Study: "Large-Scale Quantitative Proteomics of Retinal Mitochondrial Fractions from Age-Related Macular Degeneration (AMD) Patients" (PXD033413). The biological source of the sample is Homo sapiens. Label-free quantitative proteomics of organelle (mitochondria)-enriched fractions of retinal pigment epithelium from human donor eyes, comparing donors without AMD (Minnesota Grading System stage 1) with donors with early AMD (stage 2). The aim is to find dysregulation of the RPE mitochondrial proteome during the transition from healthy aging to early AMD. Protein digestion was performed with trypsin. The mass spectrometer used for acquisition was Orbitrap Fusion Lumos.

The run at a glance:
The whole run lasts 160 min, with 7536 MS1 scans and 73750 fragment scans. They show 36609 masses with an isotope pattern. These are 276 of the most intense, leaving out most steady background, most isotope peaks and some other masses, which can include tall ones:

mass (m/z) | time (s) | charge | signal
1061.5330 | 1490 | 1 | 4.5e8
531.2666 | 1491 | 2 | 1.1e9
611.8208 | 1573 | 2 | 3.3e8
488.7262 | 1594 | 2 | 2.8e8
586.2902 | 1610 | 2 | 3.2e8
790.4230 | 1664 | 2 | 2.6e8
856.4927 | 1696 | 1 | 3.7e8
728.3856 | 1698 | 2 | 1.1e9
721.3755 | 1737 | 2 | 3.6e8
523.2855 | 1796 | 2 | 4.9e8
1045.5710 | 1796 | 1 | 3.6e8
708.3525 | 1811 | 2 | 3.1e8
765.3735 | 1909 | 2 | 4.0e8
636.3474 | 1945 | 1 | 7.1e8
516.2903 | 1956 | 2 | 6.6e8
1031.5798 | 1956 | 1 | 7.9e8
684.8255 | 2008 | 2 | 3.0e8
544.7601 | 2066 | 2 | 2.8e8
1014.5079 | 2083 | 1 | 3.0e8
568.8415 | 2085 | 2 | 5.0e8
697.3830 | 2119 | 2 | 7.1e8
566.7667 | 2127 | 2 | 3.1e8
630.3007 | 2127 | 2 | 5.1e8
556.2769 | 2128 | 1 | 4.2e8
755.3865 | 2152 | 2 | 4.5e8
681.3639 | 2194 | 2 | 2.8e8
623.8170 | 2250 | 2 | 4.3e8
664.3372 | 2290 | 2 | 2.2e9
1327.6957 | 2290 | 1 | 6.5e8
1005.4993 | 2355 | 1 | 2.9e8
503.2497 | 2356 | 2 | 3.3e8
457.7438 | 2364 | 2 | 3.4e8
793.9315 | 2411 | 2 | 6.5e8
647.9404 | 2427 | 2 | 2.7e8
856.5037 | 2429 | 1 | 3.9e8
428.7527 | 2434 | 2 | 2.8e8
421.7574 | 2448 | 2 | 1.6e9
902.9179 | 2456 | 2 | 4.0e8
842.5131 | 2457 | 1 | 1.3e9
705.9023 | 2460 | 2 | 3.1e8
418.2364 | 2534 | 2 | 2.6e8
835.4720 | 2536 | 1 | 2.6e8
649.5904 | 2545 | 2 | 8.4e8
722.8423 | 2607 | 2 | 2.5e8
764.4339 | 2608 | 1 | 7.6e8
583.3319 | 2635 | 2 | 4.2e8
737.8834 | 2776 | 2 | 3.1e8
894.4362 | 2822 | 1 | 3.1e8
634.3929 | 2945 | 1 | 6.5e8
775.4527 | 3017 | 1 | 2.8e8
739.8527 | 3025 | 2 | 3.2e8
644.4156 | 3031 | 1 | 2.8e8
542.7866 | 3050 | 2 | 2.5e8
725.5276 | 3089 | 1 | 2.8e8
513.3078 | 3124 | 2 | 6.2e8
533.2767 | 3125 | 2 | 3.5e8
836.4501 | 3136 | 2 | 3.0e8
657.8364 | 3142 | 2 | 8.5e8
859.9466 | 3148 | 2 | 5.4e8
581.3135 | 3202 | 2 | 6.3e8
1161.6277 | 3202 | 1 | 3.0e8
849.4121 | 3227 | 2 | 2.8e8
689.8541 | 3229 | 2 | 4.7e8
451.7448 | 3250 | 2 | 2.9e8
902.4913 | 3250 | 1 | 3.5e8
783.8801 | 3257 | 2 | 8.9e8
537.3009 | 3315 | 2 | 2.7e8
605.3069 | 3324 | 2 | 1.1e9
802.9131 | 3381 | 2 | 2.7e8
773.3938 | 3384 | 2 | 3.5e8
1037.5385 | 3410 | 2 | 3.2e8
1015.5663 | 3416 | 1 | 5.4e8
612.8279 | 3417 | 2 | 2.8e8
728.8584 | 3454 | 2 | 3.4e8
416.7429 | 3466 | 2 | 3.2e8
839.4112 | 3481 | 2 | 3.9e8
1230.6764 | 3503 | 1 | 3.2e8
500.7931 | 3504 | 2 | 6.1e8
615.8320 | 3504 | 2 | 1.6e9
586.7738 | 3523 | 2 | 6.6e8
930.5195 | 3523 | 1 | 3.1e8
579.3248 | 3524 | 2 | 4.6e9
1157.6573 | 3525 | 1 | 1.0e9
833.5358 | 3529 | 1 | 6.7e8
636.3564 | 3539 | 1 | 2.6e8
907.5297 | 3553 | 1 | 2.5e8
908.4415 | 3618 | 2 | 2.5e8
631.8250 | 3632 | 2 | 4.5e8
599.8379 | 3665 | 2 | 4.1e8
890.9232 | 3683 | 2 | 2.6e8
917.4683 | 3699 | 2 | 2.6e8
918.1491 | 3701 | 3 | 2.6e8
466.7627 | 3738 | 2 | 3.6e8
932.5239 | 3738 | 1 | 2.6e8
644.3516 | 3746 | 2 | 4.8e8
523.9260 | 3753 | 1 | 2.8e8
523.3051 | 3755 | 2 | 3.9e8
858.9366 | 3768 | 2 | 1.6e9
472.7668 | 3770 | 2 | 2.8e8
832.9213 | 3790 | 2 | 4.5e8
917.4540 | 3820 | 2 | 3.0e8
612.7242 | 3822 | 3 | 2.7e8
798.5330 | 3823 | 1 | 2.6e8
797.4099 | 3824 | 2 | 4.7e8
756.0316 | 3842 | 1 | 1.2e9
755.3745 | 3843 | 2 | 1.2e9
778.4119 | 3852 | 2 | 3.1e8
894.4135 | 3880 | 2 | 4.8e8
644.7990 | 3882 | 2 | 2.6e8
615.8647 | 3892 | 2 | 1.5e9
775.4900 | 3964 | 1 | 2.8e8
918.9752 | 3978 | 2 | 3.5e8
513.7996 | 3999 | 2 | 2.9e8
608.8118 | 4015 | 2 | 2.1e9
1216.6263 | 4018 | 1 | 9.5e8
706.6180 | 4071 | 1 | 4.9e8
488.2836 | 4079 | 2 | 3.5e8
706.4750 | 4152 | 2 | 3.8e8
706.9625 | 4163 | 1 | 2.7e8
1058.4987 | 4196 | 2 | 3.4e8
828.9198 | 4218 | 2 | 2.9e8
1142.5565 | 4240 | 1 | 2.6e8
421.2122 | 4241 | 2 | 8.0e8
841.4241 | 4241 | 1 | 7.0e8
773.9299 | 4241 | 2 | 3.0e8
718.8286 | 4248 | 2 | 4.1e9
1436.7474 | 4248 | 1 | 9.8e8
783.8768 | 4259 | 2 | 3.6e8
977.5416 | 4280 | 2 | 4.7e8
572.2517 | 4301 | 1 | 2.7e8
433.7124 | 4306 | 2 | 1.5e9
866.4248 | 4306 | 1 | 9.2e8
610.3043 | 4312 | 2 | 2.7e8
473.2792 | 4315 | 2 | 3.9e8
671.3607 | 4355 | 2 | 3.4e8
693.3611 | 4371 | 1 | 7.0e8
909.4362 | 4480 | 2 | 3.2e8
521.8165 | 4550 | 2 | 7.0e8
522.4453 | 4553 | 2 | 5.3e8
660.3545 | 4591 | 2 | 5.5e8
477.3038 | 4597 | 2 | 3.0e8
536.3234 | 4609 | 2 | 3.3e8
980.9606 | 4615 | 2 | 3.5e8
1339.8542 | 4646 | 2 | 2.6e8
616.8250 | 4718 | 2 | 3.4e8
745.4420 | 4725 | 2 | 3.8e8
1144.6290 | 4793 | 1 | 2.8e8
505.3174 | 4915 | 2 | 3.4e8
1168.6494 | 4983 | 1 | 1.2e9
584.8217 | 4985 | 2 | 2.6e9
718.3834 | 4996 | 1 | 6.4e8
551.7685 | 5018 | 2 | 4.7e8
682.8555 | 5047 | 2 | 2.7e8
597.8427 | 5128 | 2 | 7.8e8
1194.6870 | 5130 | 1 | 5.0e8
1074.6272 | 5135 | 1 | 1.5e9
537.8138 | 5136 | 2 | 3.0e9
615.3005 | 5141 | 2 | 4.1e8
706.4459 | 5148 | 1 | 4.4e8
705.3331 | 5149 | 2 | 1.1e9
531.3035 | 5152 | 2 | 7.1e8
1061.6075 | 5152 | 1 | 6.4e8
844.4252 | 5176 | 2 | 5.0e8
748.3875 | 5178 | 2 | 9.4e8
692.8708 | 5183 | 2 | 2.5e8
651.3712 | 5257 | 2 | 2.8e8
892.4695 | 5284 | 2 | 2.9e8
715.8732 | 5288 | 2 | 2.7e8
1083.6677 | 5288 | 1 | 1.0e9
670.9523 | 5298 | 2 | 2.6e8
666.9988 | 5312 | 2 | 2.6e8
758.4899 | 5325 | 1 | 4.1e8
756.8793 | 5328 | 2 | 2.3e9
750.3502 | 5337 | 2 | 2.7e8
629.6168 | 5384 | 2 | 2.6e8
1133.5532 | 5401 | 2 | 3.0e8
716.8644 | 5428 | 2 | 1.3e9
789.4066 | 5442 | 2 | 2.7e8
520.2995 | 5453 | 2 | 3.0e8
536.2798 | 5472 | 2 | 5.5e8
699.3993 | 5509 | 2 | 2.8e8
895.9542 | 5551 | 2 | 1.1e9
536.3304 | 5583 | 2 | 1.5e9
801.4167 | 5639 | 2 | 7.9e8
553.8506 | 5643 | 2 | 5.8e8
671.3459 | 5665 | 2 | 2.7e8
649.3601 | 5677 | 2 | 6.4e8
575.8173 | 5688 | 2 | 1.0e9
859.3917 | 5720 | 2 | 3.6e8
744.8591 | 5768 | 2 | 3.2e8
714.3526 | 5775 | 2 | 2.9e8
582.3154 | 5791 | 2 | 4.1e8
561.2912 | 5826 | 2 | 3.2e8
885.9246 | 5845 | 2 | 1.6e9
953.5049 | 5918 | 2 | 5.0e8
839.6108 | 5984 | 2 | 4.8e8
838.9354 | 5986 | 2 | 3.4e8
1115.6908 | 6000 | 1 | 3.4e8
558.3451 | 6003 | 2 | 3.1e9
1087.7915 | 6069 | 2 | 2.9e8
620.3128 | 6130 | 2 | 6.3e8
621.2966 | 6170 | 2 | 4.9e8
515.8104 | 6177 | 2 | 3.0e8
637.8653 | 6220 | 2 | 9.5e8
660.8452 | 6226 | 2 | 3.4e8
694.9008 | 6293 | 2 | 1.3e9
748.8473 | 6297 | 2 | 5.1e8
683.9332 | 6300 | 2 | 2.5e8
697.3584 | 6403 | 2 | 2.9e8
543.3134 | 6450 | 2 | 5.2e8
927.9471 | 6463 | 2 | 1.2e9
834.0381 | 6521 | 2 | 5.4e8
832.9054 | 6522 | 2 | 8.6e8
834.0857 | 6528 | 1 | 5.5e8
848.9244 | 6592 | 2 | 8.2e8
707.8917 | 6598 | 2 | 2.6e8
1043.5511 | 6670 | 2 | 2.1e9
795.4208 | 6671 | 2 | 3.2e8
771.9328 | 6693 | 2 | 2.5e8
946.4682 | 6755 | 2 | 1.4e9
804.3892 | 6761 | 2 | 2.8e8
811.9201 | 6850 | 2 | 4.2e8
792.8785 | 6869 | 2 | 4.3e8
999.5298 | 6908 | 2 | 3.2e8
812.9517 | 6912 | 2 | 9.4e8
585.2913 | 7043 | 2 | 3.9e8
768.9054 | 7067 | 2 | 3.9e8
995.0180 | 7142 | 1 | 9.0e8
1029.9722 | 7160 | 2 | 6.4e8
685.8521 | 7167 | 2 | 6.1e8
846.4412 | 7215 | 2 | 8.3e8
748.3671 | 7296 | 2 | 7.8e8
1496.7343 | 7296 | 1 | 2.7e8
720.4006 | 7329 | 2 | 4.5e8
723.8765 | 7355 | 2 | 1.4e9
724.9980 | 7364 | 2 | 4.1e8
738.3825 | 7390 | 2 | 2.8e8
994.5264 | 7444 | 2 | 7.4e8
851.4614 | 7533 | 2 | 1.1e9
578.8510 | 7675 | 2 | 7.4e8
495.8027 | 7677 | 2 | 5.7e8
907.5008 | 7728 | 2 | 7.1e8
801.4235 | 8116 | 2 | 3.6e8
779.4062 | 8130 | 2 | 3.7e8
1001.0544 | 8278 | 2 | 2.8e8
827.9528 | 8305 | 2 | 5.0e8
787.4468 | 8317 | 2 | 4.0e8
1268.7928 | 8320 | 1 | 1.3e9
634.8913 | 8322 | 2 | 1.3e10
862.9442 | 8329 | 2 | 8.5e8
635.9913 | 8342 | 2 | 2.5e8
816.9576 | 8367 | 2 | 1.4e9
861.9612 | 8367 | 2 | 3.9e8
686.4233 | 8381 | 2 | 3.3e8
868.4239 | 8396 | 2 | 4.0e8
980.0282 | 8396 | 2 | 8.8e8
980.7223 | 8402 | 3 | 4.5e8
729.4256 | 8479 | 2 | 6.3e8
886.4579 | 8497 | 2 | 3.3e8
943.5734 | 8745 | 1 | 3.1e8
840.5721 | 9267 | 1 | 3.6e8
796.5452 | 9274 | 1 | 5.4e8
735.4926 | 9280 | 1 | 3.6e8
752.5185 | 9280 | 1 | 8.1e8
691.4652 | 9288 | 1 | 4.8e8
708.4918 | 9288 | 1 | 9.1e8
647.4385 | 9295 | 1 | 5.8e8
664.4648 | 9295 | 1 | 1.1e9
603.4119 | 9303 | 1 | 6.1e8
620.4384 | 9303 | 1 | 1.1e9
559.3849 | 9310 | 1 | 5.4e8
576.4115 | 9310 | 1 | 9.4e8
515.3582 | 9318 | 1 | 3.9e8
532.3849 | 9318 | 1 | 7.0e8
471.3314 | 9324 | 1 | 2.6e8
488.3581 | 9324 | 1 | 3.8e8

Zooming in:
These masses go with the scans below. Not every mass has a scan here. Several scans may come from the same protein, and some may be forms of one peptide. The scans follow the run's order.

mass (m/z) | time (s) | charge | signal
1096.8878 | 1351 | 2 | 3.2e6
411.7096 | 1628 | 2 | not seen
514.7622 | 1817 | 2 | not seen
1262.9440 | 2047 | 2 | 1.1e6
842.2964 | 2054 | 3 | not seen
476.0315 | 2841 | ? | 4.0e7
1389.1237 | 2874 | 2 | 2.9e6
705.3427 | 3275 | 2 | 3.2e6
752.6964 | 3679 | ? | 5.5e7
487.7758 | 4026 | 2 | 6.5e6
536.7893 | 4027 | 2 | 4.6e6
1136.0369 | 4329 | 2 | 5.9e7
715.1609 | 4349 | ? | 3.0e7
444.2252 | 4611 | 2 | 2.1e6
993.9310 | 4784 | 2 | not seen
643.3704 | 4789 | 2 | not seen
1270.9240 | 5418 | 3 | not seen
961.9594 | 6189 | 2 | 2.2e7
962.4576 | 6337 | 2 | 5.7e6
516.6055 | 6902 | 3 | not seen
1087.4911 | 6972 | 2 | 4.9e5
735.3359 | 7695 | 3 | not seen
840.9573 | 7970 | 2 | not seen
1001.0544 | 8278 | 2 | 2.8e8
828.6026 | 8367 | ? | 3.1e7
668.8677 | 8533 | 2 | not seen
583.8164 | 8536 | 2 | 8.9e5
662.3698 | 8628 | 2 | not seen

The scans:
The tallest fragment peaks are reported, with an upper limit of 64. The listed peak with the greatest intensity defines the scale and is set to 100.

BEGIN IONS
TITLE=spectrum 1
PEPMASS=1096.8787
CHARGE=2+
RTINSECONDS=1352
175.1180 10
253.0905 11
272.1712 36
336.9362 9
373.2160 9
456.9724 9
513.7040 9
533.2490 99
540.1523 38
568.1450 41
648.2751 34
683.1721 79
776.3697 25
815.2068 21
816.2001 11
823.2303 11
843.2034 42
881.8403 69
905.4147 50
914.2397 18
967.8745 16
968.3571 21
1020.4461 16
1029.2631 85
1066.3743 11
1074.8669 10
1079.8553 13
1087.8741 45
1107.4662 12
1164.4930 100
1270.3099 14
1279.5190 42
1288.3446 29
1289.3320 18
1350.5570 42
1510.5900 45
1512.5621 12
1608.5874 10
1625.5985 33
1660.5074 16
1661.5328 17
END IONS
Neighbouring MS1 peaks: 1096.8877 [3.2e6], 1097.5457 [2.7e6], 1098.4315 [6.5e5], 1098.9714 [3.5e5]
Putative IDs:
1) C[+39.9949]DGDHDC[+57.0215]ADGSDEKDC[+57.0215]TPR: 75%
Protein: Prolow-density lipoprotein receptor-related protein 1 (LRP1, Q07954), if the peptide is right
Peak assignments:
  175.1180 y1
  253.0905 int(DH)
  272.1712 y2
  373.2160 y3
  533.2490 y4
  540.1523 a5
  568.1450 b5
  648.2751 y5
  683.1721 b6
  776.3697 y6
  815.2068 a7
  843.2034 b7
  881.8403 y15^2
  905.4147 y7
  914.2397 b8
  1020.4461 y8
  1029.2631 b9
  1087.8741 precursor-H2O^2
  1107.4662 y9
  1164.4930 y10
  1279.5190 y11
  1288.3446 b12
  1350.5570 y12
  1510.5900 y13
  1608.5874 y14-NH3
  1660.5074 b15

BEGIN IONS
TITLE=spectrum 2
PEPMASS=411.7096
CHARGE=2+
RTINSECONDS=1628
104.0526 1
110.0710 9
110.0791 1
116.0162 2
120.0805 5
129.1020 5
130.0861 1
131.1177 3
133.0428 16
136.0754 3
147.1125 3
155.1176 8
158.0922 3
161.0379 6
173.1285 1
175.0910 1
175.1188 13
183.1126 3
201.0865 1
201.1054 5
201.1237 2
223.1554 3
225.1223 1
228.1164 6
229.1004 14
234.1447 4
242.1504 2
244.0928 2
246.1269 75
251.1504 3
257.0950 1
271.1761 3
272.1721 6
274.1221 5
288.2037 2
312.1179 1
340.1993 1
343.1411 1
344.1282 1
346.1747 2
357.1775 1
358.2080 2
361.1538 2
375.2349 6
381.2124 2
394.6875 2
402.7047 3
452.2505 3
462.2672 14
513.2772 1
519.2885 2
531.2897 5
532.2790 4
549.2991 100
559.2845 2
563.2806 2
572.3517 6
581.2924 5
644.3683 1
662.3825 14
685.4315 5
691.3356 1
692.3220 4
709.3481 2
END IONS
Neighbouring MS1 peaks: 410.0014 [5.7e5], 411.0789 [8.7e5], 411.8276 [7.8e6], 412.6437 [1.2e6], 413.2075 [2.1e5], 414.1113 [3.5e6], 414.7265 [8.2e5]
Putative IDs:
1) C[+57.0215]LSSSLR: 99%
Protein: Prolow-density lipoprotein receptor-related protein 1 (LRP1, Q07954)
Peak assignments:
  133.0428 a1
  158.0922 y1-NH3
  173.1285 int(LS-CO)
  175.1188 y1
  183.1126 int(LS-H2O)
  201.1237 int(LS)
  246.1269 a2
  271.1761 y2-NH3
  274.1221 b2
  288.2037 y2
  343.1411 b3-H2O
  358.2080 y3-NH3
  361.1538 b3
  375.2349 y3
  402.7047 precursor-H2O^2
  462.2672 y4
  531.2897 y5-H2O
  549.2991 y5
  644.3683 y6-H2O
  662.3825 y6

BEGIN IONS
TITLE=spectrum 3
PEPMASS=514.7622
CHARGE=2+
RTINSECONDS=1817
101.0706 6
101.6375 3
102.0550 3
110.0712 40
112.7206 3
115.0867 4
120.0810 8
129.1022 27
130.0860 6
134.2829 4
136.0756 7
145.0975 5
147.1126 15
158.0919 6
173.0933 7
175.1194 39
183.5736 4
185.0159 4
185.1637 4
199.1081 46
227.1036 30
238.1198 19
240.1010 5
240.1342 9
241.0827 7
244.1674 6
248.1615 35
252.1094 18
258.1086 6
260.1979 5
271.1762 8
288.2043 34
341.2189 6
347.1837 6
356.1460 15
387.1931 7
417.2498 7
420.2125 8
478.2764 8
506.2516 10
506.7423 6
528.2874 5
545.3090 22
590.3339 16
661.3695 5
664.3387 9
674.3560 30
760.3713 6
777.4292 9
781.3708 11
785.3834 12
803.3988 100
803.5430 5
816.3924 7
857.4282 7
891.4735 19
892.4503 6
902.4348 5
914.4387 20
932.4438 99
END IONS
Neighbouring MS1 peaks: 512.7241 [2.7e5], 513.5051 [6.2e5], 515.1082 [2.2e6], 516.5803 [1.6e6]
Putative IDs:
1) HNLLMGDTK: 99%
Protein: Catechol O-methyltransferase (COMT, P21964)
Peak assignments:
  110.0712 imm(H)
  129.1022 y1-H2O
  130.0860 y1-NH3
  147.1126 y1
  248.1615 y2
  252.1094 b2
  341.2189 int(NLL)
  347.1837 b3-H2O
  420.2125 y4
  478.2764 b4
  506.2516 precursor-NH3^2
  664.3387 y6
  777.4292 y7
  781.3708 b7
  891.4735 y8

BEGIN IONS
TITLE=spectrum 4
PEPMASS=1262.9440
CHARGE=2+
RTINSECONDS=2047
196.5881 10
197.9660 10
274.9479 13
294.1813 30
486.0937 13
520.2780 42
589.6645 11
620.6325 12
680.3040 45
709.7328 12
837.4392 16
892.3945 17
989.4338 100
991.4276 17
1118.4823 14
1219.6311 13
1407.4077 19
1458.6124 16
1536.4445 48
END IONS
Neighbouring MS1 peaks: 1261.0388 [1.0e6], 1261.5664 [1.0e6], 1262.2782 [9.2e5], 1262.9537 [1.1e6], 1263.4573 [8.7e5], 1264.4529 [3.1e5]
Putative IDs:
1) C[+57.0215]DTEDDC[+57.0215]GDHSDEPPDC[+57.0215]PEFK: 90%
Protein: Prolow-density lipoprotein receptor-related protein 1 (LRP1, Q07954)
Peak assignments:
  294.1813 y2
  520.2780 y4
  680.3040 y5
  892.3945 y7
  989.4338 y8
  1118.4823 y9
  1407.4077 b12
  1536.4445 b13

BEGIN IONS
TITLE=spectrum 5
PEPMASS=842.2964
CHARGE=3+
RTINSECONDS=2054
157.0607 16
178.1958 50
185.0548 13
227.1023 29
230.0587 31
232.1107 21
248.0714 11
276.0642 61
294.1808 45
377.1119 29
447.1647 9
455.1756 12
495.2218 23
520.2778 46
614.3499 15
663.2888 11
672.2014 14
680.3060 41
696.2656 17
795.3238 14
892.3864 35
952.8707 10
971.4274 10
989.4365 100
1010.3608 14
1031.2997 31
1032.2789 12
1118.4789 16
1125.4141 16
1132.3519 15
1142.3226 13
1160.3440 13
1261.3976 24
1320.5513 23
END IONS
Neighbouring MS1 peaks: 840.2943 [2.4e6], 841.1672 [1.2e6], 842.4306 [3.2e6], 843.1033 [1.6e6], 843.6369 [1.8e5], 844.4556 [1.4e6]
Same neutral mass as scan 4, in a different charge state and at about the same time. Shared peaks include scan 4's y2, y4, y5, y7, y8 and y9.
Putative IDs:
1) C[+57.0215]DTEDDC[+57.0215]GDHSDEPPDC[+57.0215]PEFK: 99%
Protein: Prolow-density lipoprotein receptor-related protein 1 (LRP1, Q07954)
Peak assignments:
  227.1023 int(EP)
  248.0714 a2
  276.0642 b2
  294.1808 y2
  377.1119 b3
  495.2218 y8^2
  520.2778 y4
  680.3060 y5
  696.2656 int(PPDC[+57.0215]PE)
  892.3864 y7
  971.4274 y8-H2O
  989.4365 y8
  1010.3608 y17^2
  1118.4789 y9
  1125.4141 y19^2
  1320.5513 y11

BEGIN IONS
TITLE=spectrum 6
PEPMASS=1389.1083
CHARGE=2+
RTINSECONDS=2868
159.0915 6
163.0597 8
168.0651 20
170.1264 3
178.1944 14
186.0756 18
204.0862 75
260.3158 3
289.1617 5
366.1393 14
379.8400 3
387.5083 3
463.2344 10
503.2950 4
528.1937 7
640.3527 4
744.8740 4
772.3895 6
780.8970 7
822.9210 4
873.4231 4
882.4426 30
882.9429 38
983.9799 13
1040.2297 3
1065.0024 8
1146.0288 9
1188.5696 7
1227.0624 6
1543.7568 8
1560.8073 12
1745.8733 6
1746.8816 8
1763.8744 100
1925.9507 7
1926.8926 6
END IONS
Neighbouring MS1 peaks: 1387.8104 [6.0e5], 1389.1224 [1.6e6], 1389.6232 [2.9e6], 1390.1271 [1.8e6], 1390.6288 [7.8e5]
Putative IDs:
1) LYWISSGN[+1216.4229]HTINR: 90%
Protein: Prolow-density lipoprotein receptor-related protein 1 (LRP1, Q07954)
Peak assignments:
  159.0915 imm(W)
  168.0651 HexNAc-2H2O
  186.0756 HexNAc-H2O
  204.0862 HexNAc
  289.1617 y2
  366.1393 HexHexNAc
  463.2344 b3
  503.2950 y4
  528.1937 Hex2HexNAc
  640.3527 y5
  780.8970 Y0^2
  882.4426 Y1^2
  882.9429 Y1^2 M+1
  983.9799 Y2^2
  1065.0024 Y3^2
  1146.0288 Y4^2
  1227.0624 Y5^2
  1560.8073 Y0
  1763.8744 Y1

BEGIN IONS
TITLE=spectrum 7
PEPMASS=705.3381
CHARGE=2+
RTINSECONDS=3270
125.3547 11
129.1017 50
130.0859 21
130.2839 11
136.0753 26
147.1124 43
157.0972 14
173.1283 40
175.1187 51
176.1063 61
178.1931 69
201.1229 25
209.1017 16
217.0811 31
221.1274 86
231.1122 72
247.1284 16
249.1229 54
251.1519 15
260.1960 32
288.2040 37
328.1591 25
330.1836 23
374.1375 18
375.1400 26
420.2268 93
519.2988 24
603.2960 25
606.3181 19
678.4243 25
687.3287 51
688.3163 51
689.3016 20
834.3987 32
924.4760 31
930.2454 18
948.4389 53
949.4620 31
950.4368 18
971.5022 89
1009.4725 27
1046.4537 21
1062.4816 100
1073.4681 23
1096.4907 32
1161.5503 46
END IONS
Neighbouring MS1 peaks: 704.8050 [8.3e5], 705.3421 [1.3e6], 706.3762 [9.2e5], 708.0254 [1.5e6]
Putative IDs:
1) FTVNNEGEVC[+57.0215]IK: 99%
Protein: Long-chain-fatty-acid--CoA ligase 5 (ACSL5, Q9ULC5)
Peak assignments:
  129.1017 y1-H2O
  130.0859 y1-NH3
  147.1124 y1
  173.1283 int(TV-CO)
  201.1229 int(TV)
  221.1274 a2
  231.1122 b2-H2O
  249.1229 b2
  260.1960 y2
  328.1591 int(VNN)
  330.1836 b3-H2O
  420.2268 y3
  519.2988 y4
  834.3987 y7
  948.4389 y8
  1062.4816 y9
  1161.5503 y10

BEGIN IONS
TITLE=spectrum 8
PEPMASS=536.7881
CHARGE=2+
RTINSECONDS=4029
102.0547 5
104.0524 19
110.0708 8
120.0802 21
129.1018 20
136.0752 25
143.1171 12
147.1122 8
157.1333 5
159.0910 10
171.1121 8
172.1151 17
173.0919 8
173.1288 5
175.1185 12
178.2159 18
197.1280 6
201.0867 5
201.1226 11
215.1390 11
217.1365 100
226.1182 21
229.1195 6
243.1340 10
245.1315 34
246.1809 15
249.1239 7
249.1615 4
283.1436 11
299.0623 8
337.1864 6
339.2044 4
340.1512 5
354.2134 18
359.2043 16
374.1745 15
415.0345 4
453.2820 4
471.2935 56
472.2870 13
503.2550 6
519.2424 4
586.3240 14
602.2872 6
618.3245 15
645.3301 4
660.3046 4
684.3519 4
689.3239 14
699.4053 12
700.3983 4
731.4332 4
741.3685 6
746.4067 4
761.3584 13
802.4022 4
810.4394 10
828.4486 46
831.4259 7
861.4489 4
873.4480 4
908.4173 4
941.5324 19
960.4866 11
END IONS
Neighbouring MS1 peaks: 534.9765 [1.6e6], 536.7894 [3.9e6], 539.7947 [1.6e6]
Putative IDs:
1) MLEIDPQKV: 99%
Protein: Acetyl-CoA acetyltransferase, mitochondrial (ACAT1, P24752)
Peak assignments:
  102.0547 imm(E)
  104.0524 imm(M)
  201.1226 int(ID-CO)
  215.1390 int(LE-CO)
  217.1365 a2
  226.1182 int(PQ)
  229.1195 int(ID)
  243.1340 int(LE)
  245.1315 b2
  246.1809 y2
  354.2134 int(PQK)
  374.1745 b3
  453.2820 y4-H2O
  471.2935 y4
  586.3240 y5
  602.2872 b5
  699.4053 y6
  810.4394 y7-H2O
  828.4486 y7
  941.5324 y8

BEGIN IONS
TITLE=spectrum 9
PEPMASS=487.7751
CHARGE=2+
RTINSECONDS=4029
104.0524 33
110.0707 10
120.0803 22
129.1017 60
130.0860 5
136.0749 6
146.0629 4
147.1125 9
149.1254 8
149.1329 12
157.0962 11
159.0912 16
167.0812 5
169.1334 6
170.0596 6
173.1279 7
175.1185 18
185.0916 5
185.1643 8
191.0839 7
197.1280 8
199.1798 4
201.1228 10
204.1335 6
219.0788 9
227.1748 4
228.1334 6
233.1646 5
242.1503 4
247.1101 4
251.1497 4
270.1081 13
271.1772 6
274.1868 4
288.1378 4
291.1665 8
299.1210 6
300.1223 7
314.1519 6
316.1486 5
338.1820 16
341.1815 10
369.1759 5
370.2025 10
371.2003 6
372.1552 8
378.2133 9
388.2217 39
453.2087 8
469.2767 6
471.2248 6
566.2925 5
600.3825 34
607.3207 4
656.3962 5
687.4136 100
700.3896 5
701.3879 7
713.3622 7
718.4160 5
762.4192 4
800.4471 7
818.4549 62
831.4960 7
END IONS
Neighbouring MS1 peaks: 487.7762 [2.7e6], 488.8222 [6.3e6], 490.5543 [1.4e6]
Putative IDs:
1) GVMSLVNVR: 99%
Protein: Rabankyrin-5 (ANKFY1, Q9P2R3)
Peak assignments:
  104.0524 imm(M)
  129.1017 a2
  157.0962 b2
  173.1279 int(SL-CO)
  175.1185 y1
  191.0839 int(MS-CO)
  201.1228 int(SL)
  219.0788 int(MS)
  274.1868 y2
  288.1378 b3
  371.2003 y3-NH3
  600.3825 y5
  687.4136 y6
  818.4549 y7

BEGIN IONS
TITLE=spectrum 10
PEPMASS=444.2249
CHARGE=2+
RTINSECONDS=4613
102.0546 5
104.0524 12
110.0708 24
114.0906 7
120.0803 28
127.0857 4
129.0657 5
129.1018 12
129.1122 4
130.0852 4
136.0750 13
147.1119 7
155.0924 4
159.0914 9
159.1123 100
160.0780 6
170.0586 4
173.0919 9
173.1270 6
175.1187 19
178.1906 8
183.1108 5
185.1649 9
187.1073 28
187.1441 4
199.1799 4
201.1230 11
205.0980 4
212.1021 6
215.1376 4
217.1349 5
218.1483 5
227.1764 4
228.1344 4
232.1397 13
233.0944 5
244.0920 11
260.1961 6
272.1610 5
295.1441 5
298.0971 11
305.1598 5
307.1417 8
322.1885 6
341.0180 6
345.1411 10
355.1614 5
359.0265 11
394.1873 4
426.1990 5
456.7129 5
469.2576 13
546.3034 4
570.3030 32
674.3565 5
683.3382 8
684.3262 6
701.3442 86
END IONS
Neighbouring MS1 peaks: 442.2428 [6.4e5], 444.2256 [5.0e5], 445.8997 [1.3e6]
Putative IDs:
1) SVMTFFR: 99%
Protein: Long-chain-fatty-acid--CoA ligase 5 (ACSL5, Q9ULC5)
Peak assignments:
  104.0524 imm(M)
  120.0803 imm(F)
  129.1122 imm(R)
  159.1123 a2
  175.1187 y1
  187.1073 b2
  233.0944 int(MT)
  295.1441 int(FF)
  305.1598 y2-NH3
  322.1885 y2
  469.2576 y3
  570.3030 y4
  683.3382 y5-H2O
  701.3442 y5

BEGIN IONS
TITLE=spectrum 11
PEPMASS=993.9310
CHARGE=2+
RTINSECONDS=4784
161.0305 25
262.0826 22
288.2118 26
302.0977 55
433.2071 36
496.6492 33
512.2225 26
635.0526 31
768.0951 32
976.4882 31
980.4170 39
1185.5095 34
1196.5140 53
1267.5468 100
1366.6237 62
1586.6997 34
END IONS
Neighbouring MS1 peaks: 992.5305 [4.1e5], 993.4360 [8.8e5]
Putative IDs:
1) GEDVGYVASEITMSDEER: 90%
Protein: SAM and SH3 domain-containing protein 1 (SASH1, O94885)
Peak assignments:
  302.0977 b3
  433.2071 y3
  980.4170 y8
  1196.5140 y10
  1267.5468 y11
  1366.6237 y12
  1586.6997 y14

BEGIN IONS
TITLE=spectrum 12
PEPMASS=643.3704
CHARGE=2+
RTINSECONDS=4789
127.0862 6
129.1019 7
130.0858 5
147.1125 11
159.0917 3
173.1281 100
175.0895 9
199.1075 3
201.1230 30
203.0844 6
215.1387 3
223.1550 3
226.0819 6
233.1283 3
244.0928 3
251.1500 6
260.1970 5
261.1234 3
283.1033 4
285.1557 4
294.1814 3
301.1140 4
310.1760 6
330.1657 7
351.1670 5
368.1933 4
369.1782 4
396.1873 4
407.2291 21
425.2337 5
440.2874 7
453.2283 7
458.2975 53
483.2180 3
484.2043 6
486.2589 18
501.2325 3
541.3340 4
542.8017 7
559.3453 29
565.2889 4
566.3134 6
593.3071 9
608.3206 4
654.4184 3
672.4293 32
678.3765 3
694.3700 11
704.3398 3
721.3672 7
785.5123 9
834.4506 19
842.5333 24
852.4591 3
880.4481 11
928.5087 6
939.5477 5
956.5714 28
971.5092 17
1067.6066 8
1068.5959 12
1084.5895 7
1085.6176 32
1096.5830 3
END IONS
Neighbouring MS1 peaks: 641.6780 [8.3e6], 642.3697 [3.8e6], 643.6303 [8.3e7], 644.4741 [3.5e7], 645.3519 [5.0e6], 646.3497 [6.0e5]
Putative IDs:
1) SIENGLLTPTLK: 99%
Protein: Long-chain-fatty-acid--CoA ligase 5 (ACSL5, Q9ULC5)
Peak assignments:
  129.1019 y1-H2O
  130.0858 y1-NH3
  147.1125 y1
  173.1281 a2
  199.1075 int(TP)
  201.1230 b2
  215.1387 int(LT)
  226.0819 int(EN-H2O)
  244.0928 int(EN)
  260.1970 y2
  283.1033 int(ENG-H2O)
  285.1557 int(NGL)
  301.1140 int(ENG)
  330.1657 b3
  440.2874 y4-H2O
  458.2975 y4
  483.2180 b5-H2O
  484.2043 b5-NH3
  501.2325 b5
  541.3340 y5-H2O
  559.3453 y5
  654.4184 y6-H2O
  672.4293 y6
  785.5123 y7
  842.5333 y8
  939.5477 y9-NH3
  956.5714 y9
  1067.6066 y10-H2O
  1068.5959 y10-NH3
  1085.6176 y10

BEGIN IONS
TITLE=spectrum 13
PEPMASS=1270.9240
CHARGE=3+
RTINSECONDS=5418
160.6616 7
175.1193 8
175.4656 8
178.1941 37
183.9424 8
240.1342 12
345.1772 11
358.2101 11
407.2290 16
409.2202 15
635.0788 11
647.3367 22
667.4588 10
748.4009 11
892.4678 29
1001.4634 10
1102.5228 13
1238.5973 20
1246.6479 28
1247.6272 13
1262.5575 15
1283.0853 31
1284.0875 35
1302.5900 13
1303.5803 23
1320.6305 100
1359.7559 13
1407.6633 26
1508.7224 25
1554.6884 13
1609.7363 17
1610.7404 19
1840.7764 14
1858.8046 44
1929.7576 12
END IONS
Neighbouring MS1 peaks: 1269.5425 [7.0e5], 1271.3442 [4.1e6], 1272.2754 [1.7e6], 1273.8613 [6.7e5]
Putative IDs:
1) KPLFFDGSPEKPPEDDSDSLTTSPSSSSLDTWGAGR: 90%
Protein: SAM and SH3 domain-containing protein 1 (SASH1, O94885)
Peak assignments:
  175.1193 y1
  647.3367 y6
  748.4009 b6
  892.4678 b8
  1001.4634 b18^2
  1246.6479 b11
  1283.0853 y25^2
  1302.5900 y13-H2O
  1303.5803 y13-NH3
  1320.6305 y13
  1407.6633 y14
  1508.7224 y15
  1609.7363 y16
  1610.7404 y16 M+1

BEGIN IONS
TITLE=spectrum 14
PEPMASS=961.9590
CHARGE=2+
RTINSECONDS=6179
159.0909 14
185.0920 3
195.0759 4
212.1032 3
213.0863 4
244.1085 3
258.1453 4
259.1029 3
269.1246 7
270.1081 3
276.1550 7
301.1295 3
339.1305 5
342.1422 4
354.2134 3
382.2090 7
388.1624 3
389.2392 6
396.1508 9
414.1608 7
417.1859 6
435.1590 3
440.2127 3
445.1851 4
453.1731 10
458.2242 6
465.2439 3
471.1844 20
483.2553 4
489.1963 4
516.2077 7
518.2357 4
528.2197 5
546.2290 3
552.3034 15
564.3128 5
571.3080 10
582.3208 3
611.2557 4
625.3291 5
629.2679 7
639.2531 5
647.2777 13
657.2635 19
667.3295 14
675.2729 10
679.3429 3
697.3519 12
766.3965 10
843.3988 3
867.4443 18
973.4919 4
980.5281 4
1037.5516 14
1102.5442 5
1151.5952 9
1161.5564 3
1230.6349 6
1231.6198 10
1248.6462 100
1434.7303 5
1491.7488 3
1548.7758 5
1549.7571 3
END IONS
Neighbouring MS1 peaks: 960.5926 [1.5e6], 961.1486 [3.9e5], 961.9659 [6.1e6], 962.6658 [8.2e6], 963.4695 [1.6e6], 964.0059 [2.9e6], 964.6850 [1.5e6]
Putative IDs:
1) ETGSGGWPNGLTVDYLEK: 99%
Protein: Prolow-density lipoprotein receptor-related protein 1 (LRP1, Q07954)
Peak assignments:
  159.0909 imm(W)
  212.1032 int(PN)
  213.0863 b2-H2O
  244.1085 int(GW)
  258.1453 y2-H2O
  259.1029 int(GSGG)
  269.1246 int(PNG)
  270.1081 b3-H2O
  276.1550 y2
  301.1295 int(GGW)
  382.2090 int(PNGL)
  388.1624 int(SGGW)
  389.2392 y3
  414.1608 b5-H2O
  471.1844 b6-H2O
  483.2553 int(PNGLT)
  489.1963 b6
  552.3034 y4
  582.3208 int(PNGLTV)
  647.2777 a7
  657.2635 b7-H2O
  667.3295 y5
  675.2729 b7
  766.3965 y6
  867.4443 y7
  980.5281 y8
  1037.5516 y9
  1151.5952 y10
  1230.6349 y11-H2O
  1231.6198 y11-NH3
  1248.6462 y11
  1434.7303 y12
  1491.7488 y13
  1548.7758 y14

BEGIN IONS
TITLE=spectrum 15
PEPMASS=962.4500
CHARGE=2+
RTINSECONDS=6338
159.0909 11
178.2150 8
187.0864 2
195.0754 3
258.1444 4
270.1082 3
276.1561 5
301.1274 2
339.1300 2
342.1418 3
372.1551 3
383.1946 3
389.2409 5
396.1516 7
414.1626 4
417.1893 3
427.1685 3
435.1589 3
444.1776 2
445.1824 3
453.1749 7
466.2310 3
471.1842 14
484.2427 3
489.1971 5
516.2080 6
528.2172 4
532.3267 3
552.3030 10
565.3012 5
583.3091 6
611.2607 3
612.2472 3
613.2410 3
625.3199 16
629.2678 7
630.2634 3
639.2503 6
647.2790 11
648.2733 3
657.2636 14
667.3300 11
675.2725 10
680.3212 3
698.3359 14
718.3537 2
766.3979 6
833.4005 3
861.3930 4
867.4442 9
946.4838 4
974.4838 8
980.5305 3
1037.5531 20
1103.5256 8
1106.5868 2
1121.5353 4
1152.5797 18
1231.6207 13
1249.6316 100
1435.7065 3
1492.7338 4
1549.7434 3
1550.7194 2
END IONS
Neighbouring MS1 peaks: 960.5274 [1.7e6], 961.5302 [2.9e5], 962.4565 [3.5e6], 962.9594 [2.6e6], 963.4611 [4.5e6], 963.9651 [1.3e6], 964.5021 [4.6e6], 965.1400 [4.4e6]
Compared with scan 14, this peptide measures about 0.98 Da heavier. The peaks in common include scan 14's y2, y3, y4, y5, y6, y7, y8 and y9. Moved by the same mass: scan 14's y10 to 1152.5797, y11 to 1249.6316, y12 to 1435.7065, y13 to 1492.7338, y14 to 1549.7434.
Putative IDs:
1) ETGSGGWPN[+0.9840]GLTVDYLEK: 99%
Protein: Prolow-density lipoprotein receptor-related protein 1 (LRP1, Q07954)
Peak assignments:
  159.0909 imm(W)
  258.1444 y2-H2O
  270.1082 b3-H2O
  276.1561 y2
  301.1274 int(GGW)
  383.1946 int(PN[+0.9840]GL)
  389.2409 y3
  414.1626 b5-H2O
  471.1842 b6-H2O
  484.2427 int(PN[+0.9840]GLT)
  489.1971 b6
  552.3030 y4
  583.3091 int(PN[+0.9840]GLTV)
  625.3199 y11^2
  647.2790 a7
  657.2636 b7-H2O
  667.3300 y5
  675.2725 b7
  718.3537 y12^2
  766.3979 y6
  867.4442 y7
  980.5305 y8
  1037.5531 y9
  1152.5797 y10
  1231.6207 y11-H2O
  1249.6316 y11
  1435.7065 y12
  1492.7338 y13
  1549.7434 y14

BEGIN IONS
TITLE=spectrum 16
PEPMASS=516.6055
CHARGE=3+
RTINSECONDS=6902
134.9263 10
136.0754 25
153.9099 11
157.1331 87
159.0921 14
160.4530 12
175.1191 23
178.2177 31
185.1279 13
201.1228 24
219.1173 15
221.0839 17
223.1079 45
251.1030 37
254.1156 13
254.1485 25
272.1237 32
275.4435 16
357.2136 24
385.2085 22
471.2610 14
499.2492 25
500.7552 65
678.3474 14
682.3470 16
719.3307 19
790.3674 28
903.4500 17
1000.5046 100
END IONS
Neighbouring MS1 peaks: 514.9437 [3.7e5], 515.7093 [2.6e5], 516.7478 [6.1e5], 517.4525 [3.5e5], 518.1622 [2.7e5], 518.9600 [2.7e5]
Putative IDs:
1) AISYLPLAHMFER: 99%
Protein: Long-chain-fatty-acid--CoA ligase 5 (ACSL5, Q9ULC5)
Peak assignments:
  136.0754 imm(Y)
  157.1331 a2
  175.1191 y1
  185.1279 b2
  201.1228 int(IS)
  223.1079 int(SY-CO)
  251.1030 int(SY)
  254.1485 b3-H2O
  500.7552 y8^2
  678.3474 b12-H2O^2
  682.3470 y11^2
  719.3307 y5
  790.3674 y6
  903.4500 y7
  1000.5046 y8

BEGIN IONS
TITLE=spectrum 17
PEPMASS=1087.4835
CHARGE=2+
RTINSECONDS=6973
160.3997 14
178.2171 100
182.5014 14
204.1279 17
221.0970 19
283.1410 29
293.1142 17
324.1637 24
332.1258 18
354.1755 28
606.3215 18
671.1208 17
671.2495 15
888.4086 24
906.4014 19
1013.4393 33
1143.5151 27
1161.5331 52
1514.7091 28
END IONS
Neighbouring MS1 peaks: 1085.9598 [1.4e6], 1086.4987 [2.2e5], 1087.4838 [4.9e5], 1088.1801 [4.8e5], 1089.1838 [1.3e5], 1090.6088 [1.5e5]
Putative IDs:
1) SVHFGGFSSPGTPGQAFYEMA: 90%
Protein: 1-phosphatidylinositol 4,5-bisphosphate phosphodiesterase delta-1 (PLCD1, P51178)
Peak assignments:
  221.0970 y2
  283.1410 int(PGQ)
  293.1142 int(YE)
  324.1637 b3
  332.1258 y3-H2O
  354.1755 int(PGQA)
  888.4086 b9-H2O
  906.4014 b9
  1013.4393 y9
  1143.5151 b12-H2O
  1161.5331 b12
  1514.7091 b16

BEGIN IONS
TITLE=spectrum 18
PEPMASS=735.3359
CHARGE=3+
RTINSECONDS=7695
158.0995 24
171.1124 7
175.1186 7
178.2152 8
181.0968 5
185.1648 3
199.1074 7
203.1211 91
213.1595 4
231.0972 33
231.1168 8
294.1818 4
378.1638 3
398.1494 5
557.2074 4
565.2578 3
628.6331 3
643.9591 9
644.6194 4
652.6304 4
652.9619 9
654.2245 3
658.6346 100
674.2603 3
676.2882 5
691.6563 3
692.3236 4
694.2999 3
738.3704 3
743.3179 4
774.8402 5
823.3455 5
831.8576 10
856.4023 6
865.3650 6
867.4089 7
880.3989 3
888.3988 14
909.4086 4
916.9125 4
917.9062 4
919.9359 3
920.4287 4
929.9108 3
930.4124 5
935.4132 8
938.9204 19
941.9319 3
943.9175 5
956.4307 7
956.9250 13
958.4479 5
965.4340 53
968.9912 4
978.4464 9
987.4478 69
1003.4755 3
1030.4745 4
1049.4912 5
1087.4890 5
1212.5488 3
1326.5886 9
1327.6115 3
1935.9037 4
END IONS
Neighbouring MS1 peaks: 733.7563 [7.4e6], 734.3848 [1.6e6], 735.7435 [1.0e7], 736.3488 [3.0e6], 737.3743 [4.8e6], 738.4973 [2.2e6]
Putative IDs:
1) EHMPTFLFNGYEDLDTFK: 90%
Protein: SAM and SH3 domain-containing protein 1 (SASH1, O94885)
Peak assignments:
  294.1818 y2
  398.1494 b3
  692.3236 y17^3
  738.3704 y6
  743.3179 b6
  856.4023 b7
  867.4089 y7
  1003.4755 b8
  1030.4745 y8
  1087.4890 y9

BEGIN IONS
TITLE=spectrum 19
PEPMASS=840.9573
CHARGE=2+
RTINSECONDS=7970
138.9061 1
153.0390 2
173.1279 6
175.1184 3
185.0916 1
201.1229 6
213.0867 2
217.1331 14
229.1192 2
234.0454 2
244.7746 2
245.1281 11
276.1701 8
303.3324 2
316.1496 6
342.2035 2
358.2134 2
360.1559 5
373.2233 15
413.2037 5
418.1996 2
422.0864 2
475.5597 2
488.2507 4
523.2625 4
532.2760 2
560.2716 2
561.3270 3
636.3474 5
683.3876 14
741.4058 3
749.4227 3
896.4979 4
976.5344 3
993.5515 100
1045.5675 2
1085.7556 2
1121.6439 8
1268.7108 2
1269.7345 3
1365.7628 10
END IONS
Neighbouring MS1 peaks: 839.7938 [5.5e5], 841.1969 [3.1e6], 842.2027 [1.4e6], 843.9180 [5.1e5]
Putative IDs:
1) SLDPFKPFIIFSNR: 99%
Protein: Prolow-density lipoprotein receptor-related protein 1 (LRP1, Q07954)
Peak assignments:
  173.1279 a2
  175.1184 y1
  185.0916 int(DP-CO)
  201.1229 b2
  213.0867 int(DP)
  217.1331 int(PF-CO)
  229.1192 int(LD)
  245.1281 int(PF)
  276.1701 int(FK)
  316.1496 b3
  358.2134 int(PFI)
  360.1559 int(DPF)
  373.2233 int(PFK)
  413.2037 b4
  488.2507 int(DPFK)
  523.2625 y4
  532.2760 a5
  560.2716 b5
  561.3270 y9^2
  636.3474 y5
  683.3876 y11^2
  749.4227 y6
  896.4979 y7
  976.5344 y8-NH3
  993.5515 y8
  1045.5675 b9
  1121.6439 y9
  1268.7108 y10
  1365.7628 y11

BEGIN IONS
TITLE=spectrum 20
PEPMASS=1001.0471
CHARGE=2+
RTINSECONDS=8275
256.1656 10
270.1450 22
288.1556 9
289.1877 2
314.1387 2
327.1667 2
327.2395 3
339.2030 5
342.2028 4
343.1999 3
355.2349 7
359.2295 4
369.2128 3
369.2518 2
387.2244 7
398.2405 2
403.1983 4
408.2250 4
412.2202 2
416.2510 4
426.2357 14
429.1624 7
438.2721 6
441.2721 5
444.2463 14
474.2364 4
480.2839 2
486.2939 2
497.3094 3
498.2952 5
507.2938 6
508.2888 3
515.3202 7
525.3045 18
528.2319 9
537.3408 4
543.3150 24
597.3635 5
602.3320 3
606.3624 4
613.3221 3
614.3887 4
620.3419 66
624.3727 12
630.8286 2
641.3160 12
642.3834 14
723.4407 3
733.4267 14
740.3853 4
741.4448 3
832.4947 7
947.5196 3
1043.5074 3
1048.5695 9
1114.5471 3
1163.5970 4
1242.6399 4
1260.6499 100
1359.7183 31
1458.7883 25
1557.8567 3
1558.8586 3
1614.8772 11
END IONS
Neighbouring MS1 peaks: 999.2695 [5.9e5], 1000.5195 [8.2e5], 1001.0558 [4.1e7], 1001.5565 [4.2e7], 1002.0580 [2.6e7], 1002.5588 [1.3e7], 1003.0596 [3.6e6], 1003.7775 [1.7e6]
Putative IDs:
1) SSLVGVVVPDTDVLPSFAAK: 99%
Protein: Long-chain-fatty-acid--CoA ligase 5 (ACSL5, Q9ULC5)
Peak assignments:
  256.1656 int(VGV)
  270.1450 b3-H2O
  288.1556 b3
  289.1877 y3
  355.2349 int(VGVV)
  359.2295 a4
  369.2128 b4-H2O
  369.2518 int(LVGV)
  387.2244 b4
  403.1983 int(PSFA)
  416.2510 a5
  426.2357 b5-H2O
  429.1624 int(PDTD)
  444.2463 b5
  474.2364 int(PSFAA)
  515.3202 a6
  525.3045 b6-H2O
  528.2319 int(PDTDV)
  543.3150 b6
  602.3320 y6-H2O
  614.3887 a7
  620.3419 y6
  624.3727 b7-H2O
  630.8286 y12^2
  641.3160 int(PDTDVL)
  642.3834 b7
  723.4407 b8-H2O
  733.4267 y7
  741.4448 b8
  832.4947 y8
  947.5196 y9
  1048.5695 y10
  1163.5970 y11
  1242.6399 y12-H2O
  1260.6499 y12
  1359.7183 y13
  1458.7883 y14
  1557.8567 y15
  1558.8586 y15 M+1
  1614.8772 y16

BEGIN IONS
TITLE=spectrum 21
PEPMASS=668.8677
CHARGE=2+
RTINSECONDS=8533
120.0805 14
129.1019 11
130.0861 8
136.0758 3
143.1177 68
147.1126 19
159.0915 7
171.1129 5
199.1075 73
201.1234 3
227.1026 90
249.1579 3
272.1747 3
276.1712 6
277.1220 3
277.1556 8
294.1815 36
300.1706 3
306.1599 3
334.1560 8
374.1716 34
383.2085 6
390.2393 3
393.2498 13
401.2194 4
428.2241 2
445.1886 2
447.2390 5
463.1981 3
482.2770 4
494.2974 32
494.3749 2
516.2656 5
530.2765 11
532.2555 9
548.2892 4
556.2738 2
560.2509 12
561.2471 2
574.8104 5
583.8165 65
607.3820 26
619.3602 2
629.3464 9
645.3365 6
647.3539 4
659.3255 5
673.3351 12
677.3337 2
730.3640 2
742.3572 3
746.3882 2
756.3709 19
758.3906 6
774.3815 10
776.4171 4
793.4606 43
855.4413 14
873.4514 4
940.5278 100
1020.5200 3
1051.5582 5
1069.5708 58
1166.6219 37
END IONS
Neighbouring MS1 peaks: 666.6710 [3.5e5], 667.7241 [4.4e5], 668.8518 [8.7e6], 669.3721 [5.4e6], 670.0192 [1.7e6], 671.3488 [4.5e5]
Putative IDs:
1) GIPEFWLTVFK: 99%
Protein: Nucleosome assembly protein 1-like 1 (NAP1L1, P55209)
Peak assignments:
  120.0805 imm(F)
  129.1019 y1-H2O
  130.0861 y1-NH3
  143.1177 a2
  147.1126 y1
  159.0915 imm(W)
  171.1129 b2
  199.1075 int(PE-CO)
  201.1234 int(TV)
  227.1026 int(PE)
  272.1747 int(WL-CO)
  276.1712 y2-H2O
  277.1556 y2-NH3
  294.1815 y2
  300.1706 int(WL)
  306.1599 int(FW-CO)
  334.1560 int(FW)
  374.1716 int(PEF)
  383.2085 int(WLT-H2O)
  393.2498 y3
  401.2194 int(WLT)
  445.1886 int(EFW-H2O)
  447.2390 int(FWL)
  463.1981 int(EFW)
  494.2974 y4
  548.2892 int(FWLT)
  560.2509 int(PEFW)
  574.8104 y9-H2O^2
  583.8165 y9^2
  607.3820 y5
  673.3351 int(PEFWL)
  774.3815 int(PEFWLT)
  793.4606 y6
  940.5278 y7
  1051.5582 y8-H2O
  1069.5708 y8
  1166.6219 y9

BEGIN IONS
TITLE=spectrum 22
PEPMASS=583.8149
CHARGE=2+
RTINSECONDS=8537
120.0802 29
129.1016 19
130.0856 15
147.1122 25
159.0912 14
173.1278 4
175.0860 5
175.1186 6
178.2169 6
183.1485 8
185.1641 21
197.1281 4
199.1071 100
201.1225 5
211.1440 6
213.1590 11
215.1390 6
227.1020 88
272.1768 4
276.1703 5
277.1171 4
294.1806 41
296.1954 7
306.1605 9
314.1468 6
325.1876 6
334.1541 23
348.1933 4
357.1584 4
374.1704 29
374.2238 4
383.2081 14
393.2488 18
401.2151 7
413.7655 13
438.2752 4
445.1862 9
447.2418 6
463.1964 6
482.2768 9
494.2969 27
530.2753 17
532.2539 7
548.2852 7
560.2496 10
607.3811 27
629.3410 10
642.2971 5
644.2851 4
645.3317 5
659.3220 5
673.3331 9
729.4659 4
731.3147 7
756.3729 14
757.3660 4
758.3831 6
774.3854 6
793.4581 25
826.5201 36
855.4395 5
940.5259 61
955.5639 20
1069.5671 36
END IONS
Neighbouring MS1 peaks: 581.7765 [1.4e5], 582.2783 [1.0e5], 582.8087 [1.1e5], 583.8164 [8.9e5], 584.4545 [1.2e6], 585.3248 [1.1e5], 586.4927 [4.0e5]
Compared with scan 21, the neutral mass is about 170.11 Da lighter. Recurring here: that scan's y1, y2, y3, y4, y5, y6, y7 and y8.
Putative IDs:
1) PEFWLTVFK: 99%
Protein: Nucleosome assembly protein 1-like 1 (NAP1L1, P55209)
Peak assignments:
  120.0802 imm(F)
  129.1016 y1-H2O
  130.0856 y1-NH3
  147.1122 y1
  159.0912 imm(W)
  173.1278 int(TV-CO)
  197.1281 int(LT-H2O)
  199.1071 a2
  201.1225 int(TV)
  215.1390 int(LT)
  227.1020 b2
  276.1703 y2-H2O
  277.1171 int(EF)
  294.1806 y2
  306.1605 int(FW-CO)
  334.1541 int(FW)
  348.1933 int(TVF)
  374.1704 b3
  383.2081 int(WLT-H2O)
  393.2488 y3
  401.2151 int(WLT)
  445.1862 int(EFW-H2O)
  447.2418 int(FWL)
  463.1964 int(EFW)
  494.2969 y4
  532.2539 a4
  548.2852 int(FWLT)
  560.2496 b4
  607.3811 y5
  673.3331 b5
  756.3729 b6-H2O
  774.3854 b6
  793.4581 y6
  855.4395 b7-H2O
  940.5259 y7
  1069.5671 y8

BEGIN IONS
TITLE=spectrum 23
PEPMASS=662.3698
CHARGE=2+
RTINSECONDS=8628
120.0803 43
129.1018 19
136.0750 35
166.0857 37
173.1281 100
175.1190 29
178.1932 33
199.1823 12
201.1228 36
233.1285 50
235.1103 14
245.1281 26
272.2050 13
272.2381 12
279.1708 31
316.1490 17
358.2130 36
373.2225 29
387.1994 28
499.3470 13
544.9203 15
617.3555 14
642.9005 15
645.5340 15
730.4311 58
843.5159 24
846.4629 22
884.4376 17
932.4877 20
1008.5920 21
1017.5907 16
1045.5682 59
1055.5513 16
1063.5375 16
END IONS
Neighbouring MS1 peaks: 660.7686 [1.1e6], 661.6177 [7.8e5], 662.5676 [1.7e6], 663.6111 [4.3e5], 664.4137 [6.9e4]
Relative to scan 19, the neutral mass is about 357.17 Da lighter. Recurring here: that scan's b2, b3 and b9. Moved by the same mass: that scan's y4 to 166.0857 (y1 here), y5 to 279.1708 (y2 here), y11 to 1008.5920 (y8 here).
Putative IDs:
1) SLDPFKPFIIF: 99%
Protein: Prolow-density lipoprotein receptor-related protein 1 (LRP1, Q07954)
Peak assignments:
  120.0803 imm(F)
  166.0857 y1
  173.1281 a2
  201.1228 b2
  279.1708 y2
  316.1490 b3
  358.2130 int(PFI)
  373.2225 int(PFK)
  730.4311 int(PFKPFI)
  932.4877 b8
  1008.5920 y8
  1045.5682 b9

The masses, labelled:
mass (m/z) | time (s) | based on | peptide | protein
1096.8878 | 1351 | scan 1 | C[+39.9949]DGDHDC[+57.0215]ADGSDEKDC[+57.0215]TPR (uncertain) | LRP1, if the peptide is right
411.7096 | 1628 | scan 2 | C[+57.0215]LSSSLR | LRP1
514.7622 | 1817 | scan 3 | HNLLMGDTK | COMT
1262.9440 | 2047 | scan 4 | C[+57.0215]DTEDDC[+57.0215]GDHSDEPPDC[+57.0215]PEFK | LRP1
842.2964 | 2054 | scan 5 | C[+57.0215]DTEDDC[+57.0215]GDHSDEPPDC[+57.0215]PEFK | LRP1
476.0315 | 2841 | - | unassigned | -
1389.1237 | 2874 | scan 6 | LYWISSGN[+1216.4229]HTINR | LRP1
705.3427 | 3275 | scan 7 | FTVNNEGEVC[+57.0215]IK | ACSL5
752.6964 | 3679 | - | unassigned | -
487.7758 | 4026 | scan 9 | GVMSLVNVR | ANKFY1
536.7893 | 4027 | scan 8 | MLEIDPQKV | ACAT1
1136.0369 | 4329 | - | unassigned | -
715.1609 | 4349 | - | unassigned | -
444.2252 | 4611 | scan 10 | SVMTFFR | ACSL5
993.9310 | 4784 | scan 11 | GEDVGYVASEITMSDEER | SASH1
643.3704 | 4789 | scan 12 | SIENGLLTPTLK | ACSL5
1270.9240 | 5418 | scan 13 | KPLFFDGSPEKPPEDDSDSLTTSPSSSSLDTWGAGR | SASH1
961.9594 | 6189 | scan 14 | ETGSGGWPNGLTVDYLEK | LRP1
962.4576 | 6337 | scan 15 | ETGSGGWPN[+0.9840]GLTVDYLEK | LRP1
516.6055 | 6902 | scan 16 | AISYLPLAHMFER | ACSL5
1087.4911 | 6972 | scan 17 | SVHFGGFSSPGTPGQAFYEMA | PLCD1
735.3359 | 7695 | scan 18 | EHMPTFLFNGYEDLDTFK | SASH1
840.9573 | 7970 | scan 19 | SLDPFKPFIIFSNR | LRP1
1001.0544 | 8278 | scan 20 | SSLVGVVVPDTDVLPSFAAK | ACSL5
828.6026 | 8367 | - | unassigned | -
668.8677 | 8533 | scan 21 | GIPEFWLTVFK | NAP1L1
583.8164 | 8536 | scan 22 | PEFWLTVFK | NAP1L1
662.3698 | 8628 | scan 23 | SLDPFKPFIIF | LRP1

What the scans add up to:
- Scans 2, 4, 5, 6, 14, 15, 19 and 23: 6 peptides of Prolow-density lipoprotein receptor-related protein 1 (LRP1, Q07954). These scans cover residues 1263-1276, 1429-1446, 1756-1768, 3353-3373 and 3754-3760 of its 4544 residues. Scan 1 may belong here too.
- Scans 7, 10, 12, 16 and 20: 5 peptides of Long-chain-fatty-acid--CoA ligase 5 (ACSL5, Q9ULC5). These scans cover residues 301-313, 426-432, 485-496, 580-599 and 649-660 of its 683 residues.
- Scans 11, 13 and 18: 3 peptides of SAM and SH3 domain-containing protein 1 (SASH1, O94885). These scans cover residues 172-189, 313-348 and 649-666 of its 1247 residues.
- Scans 21 and 22: 2 peptides of Nucleosome assembly protein 1-like 1 (NAP1L1, P55209). These scans cover residues 166-176 of its 391 residues.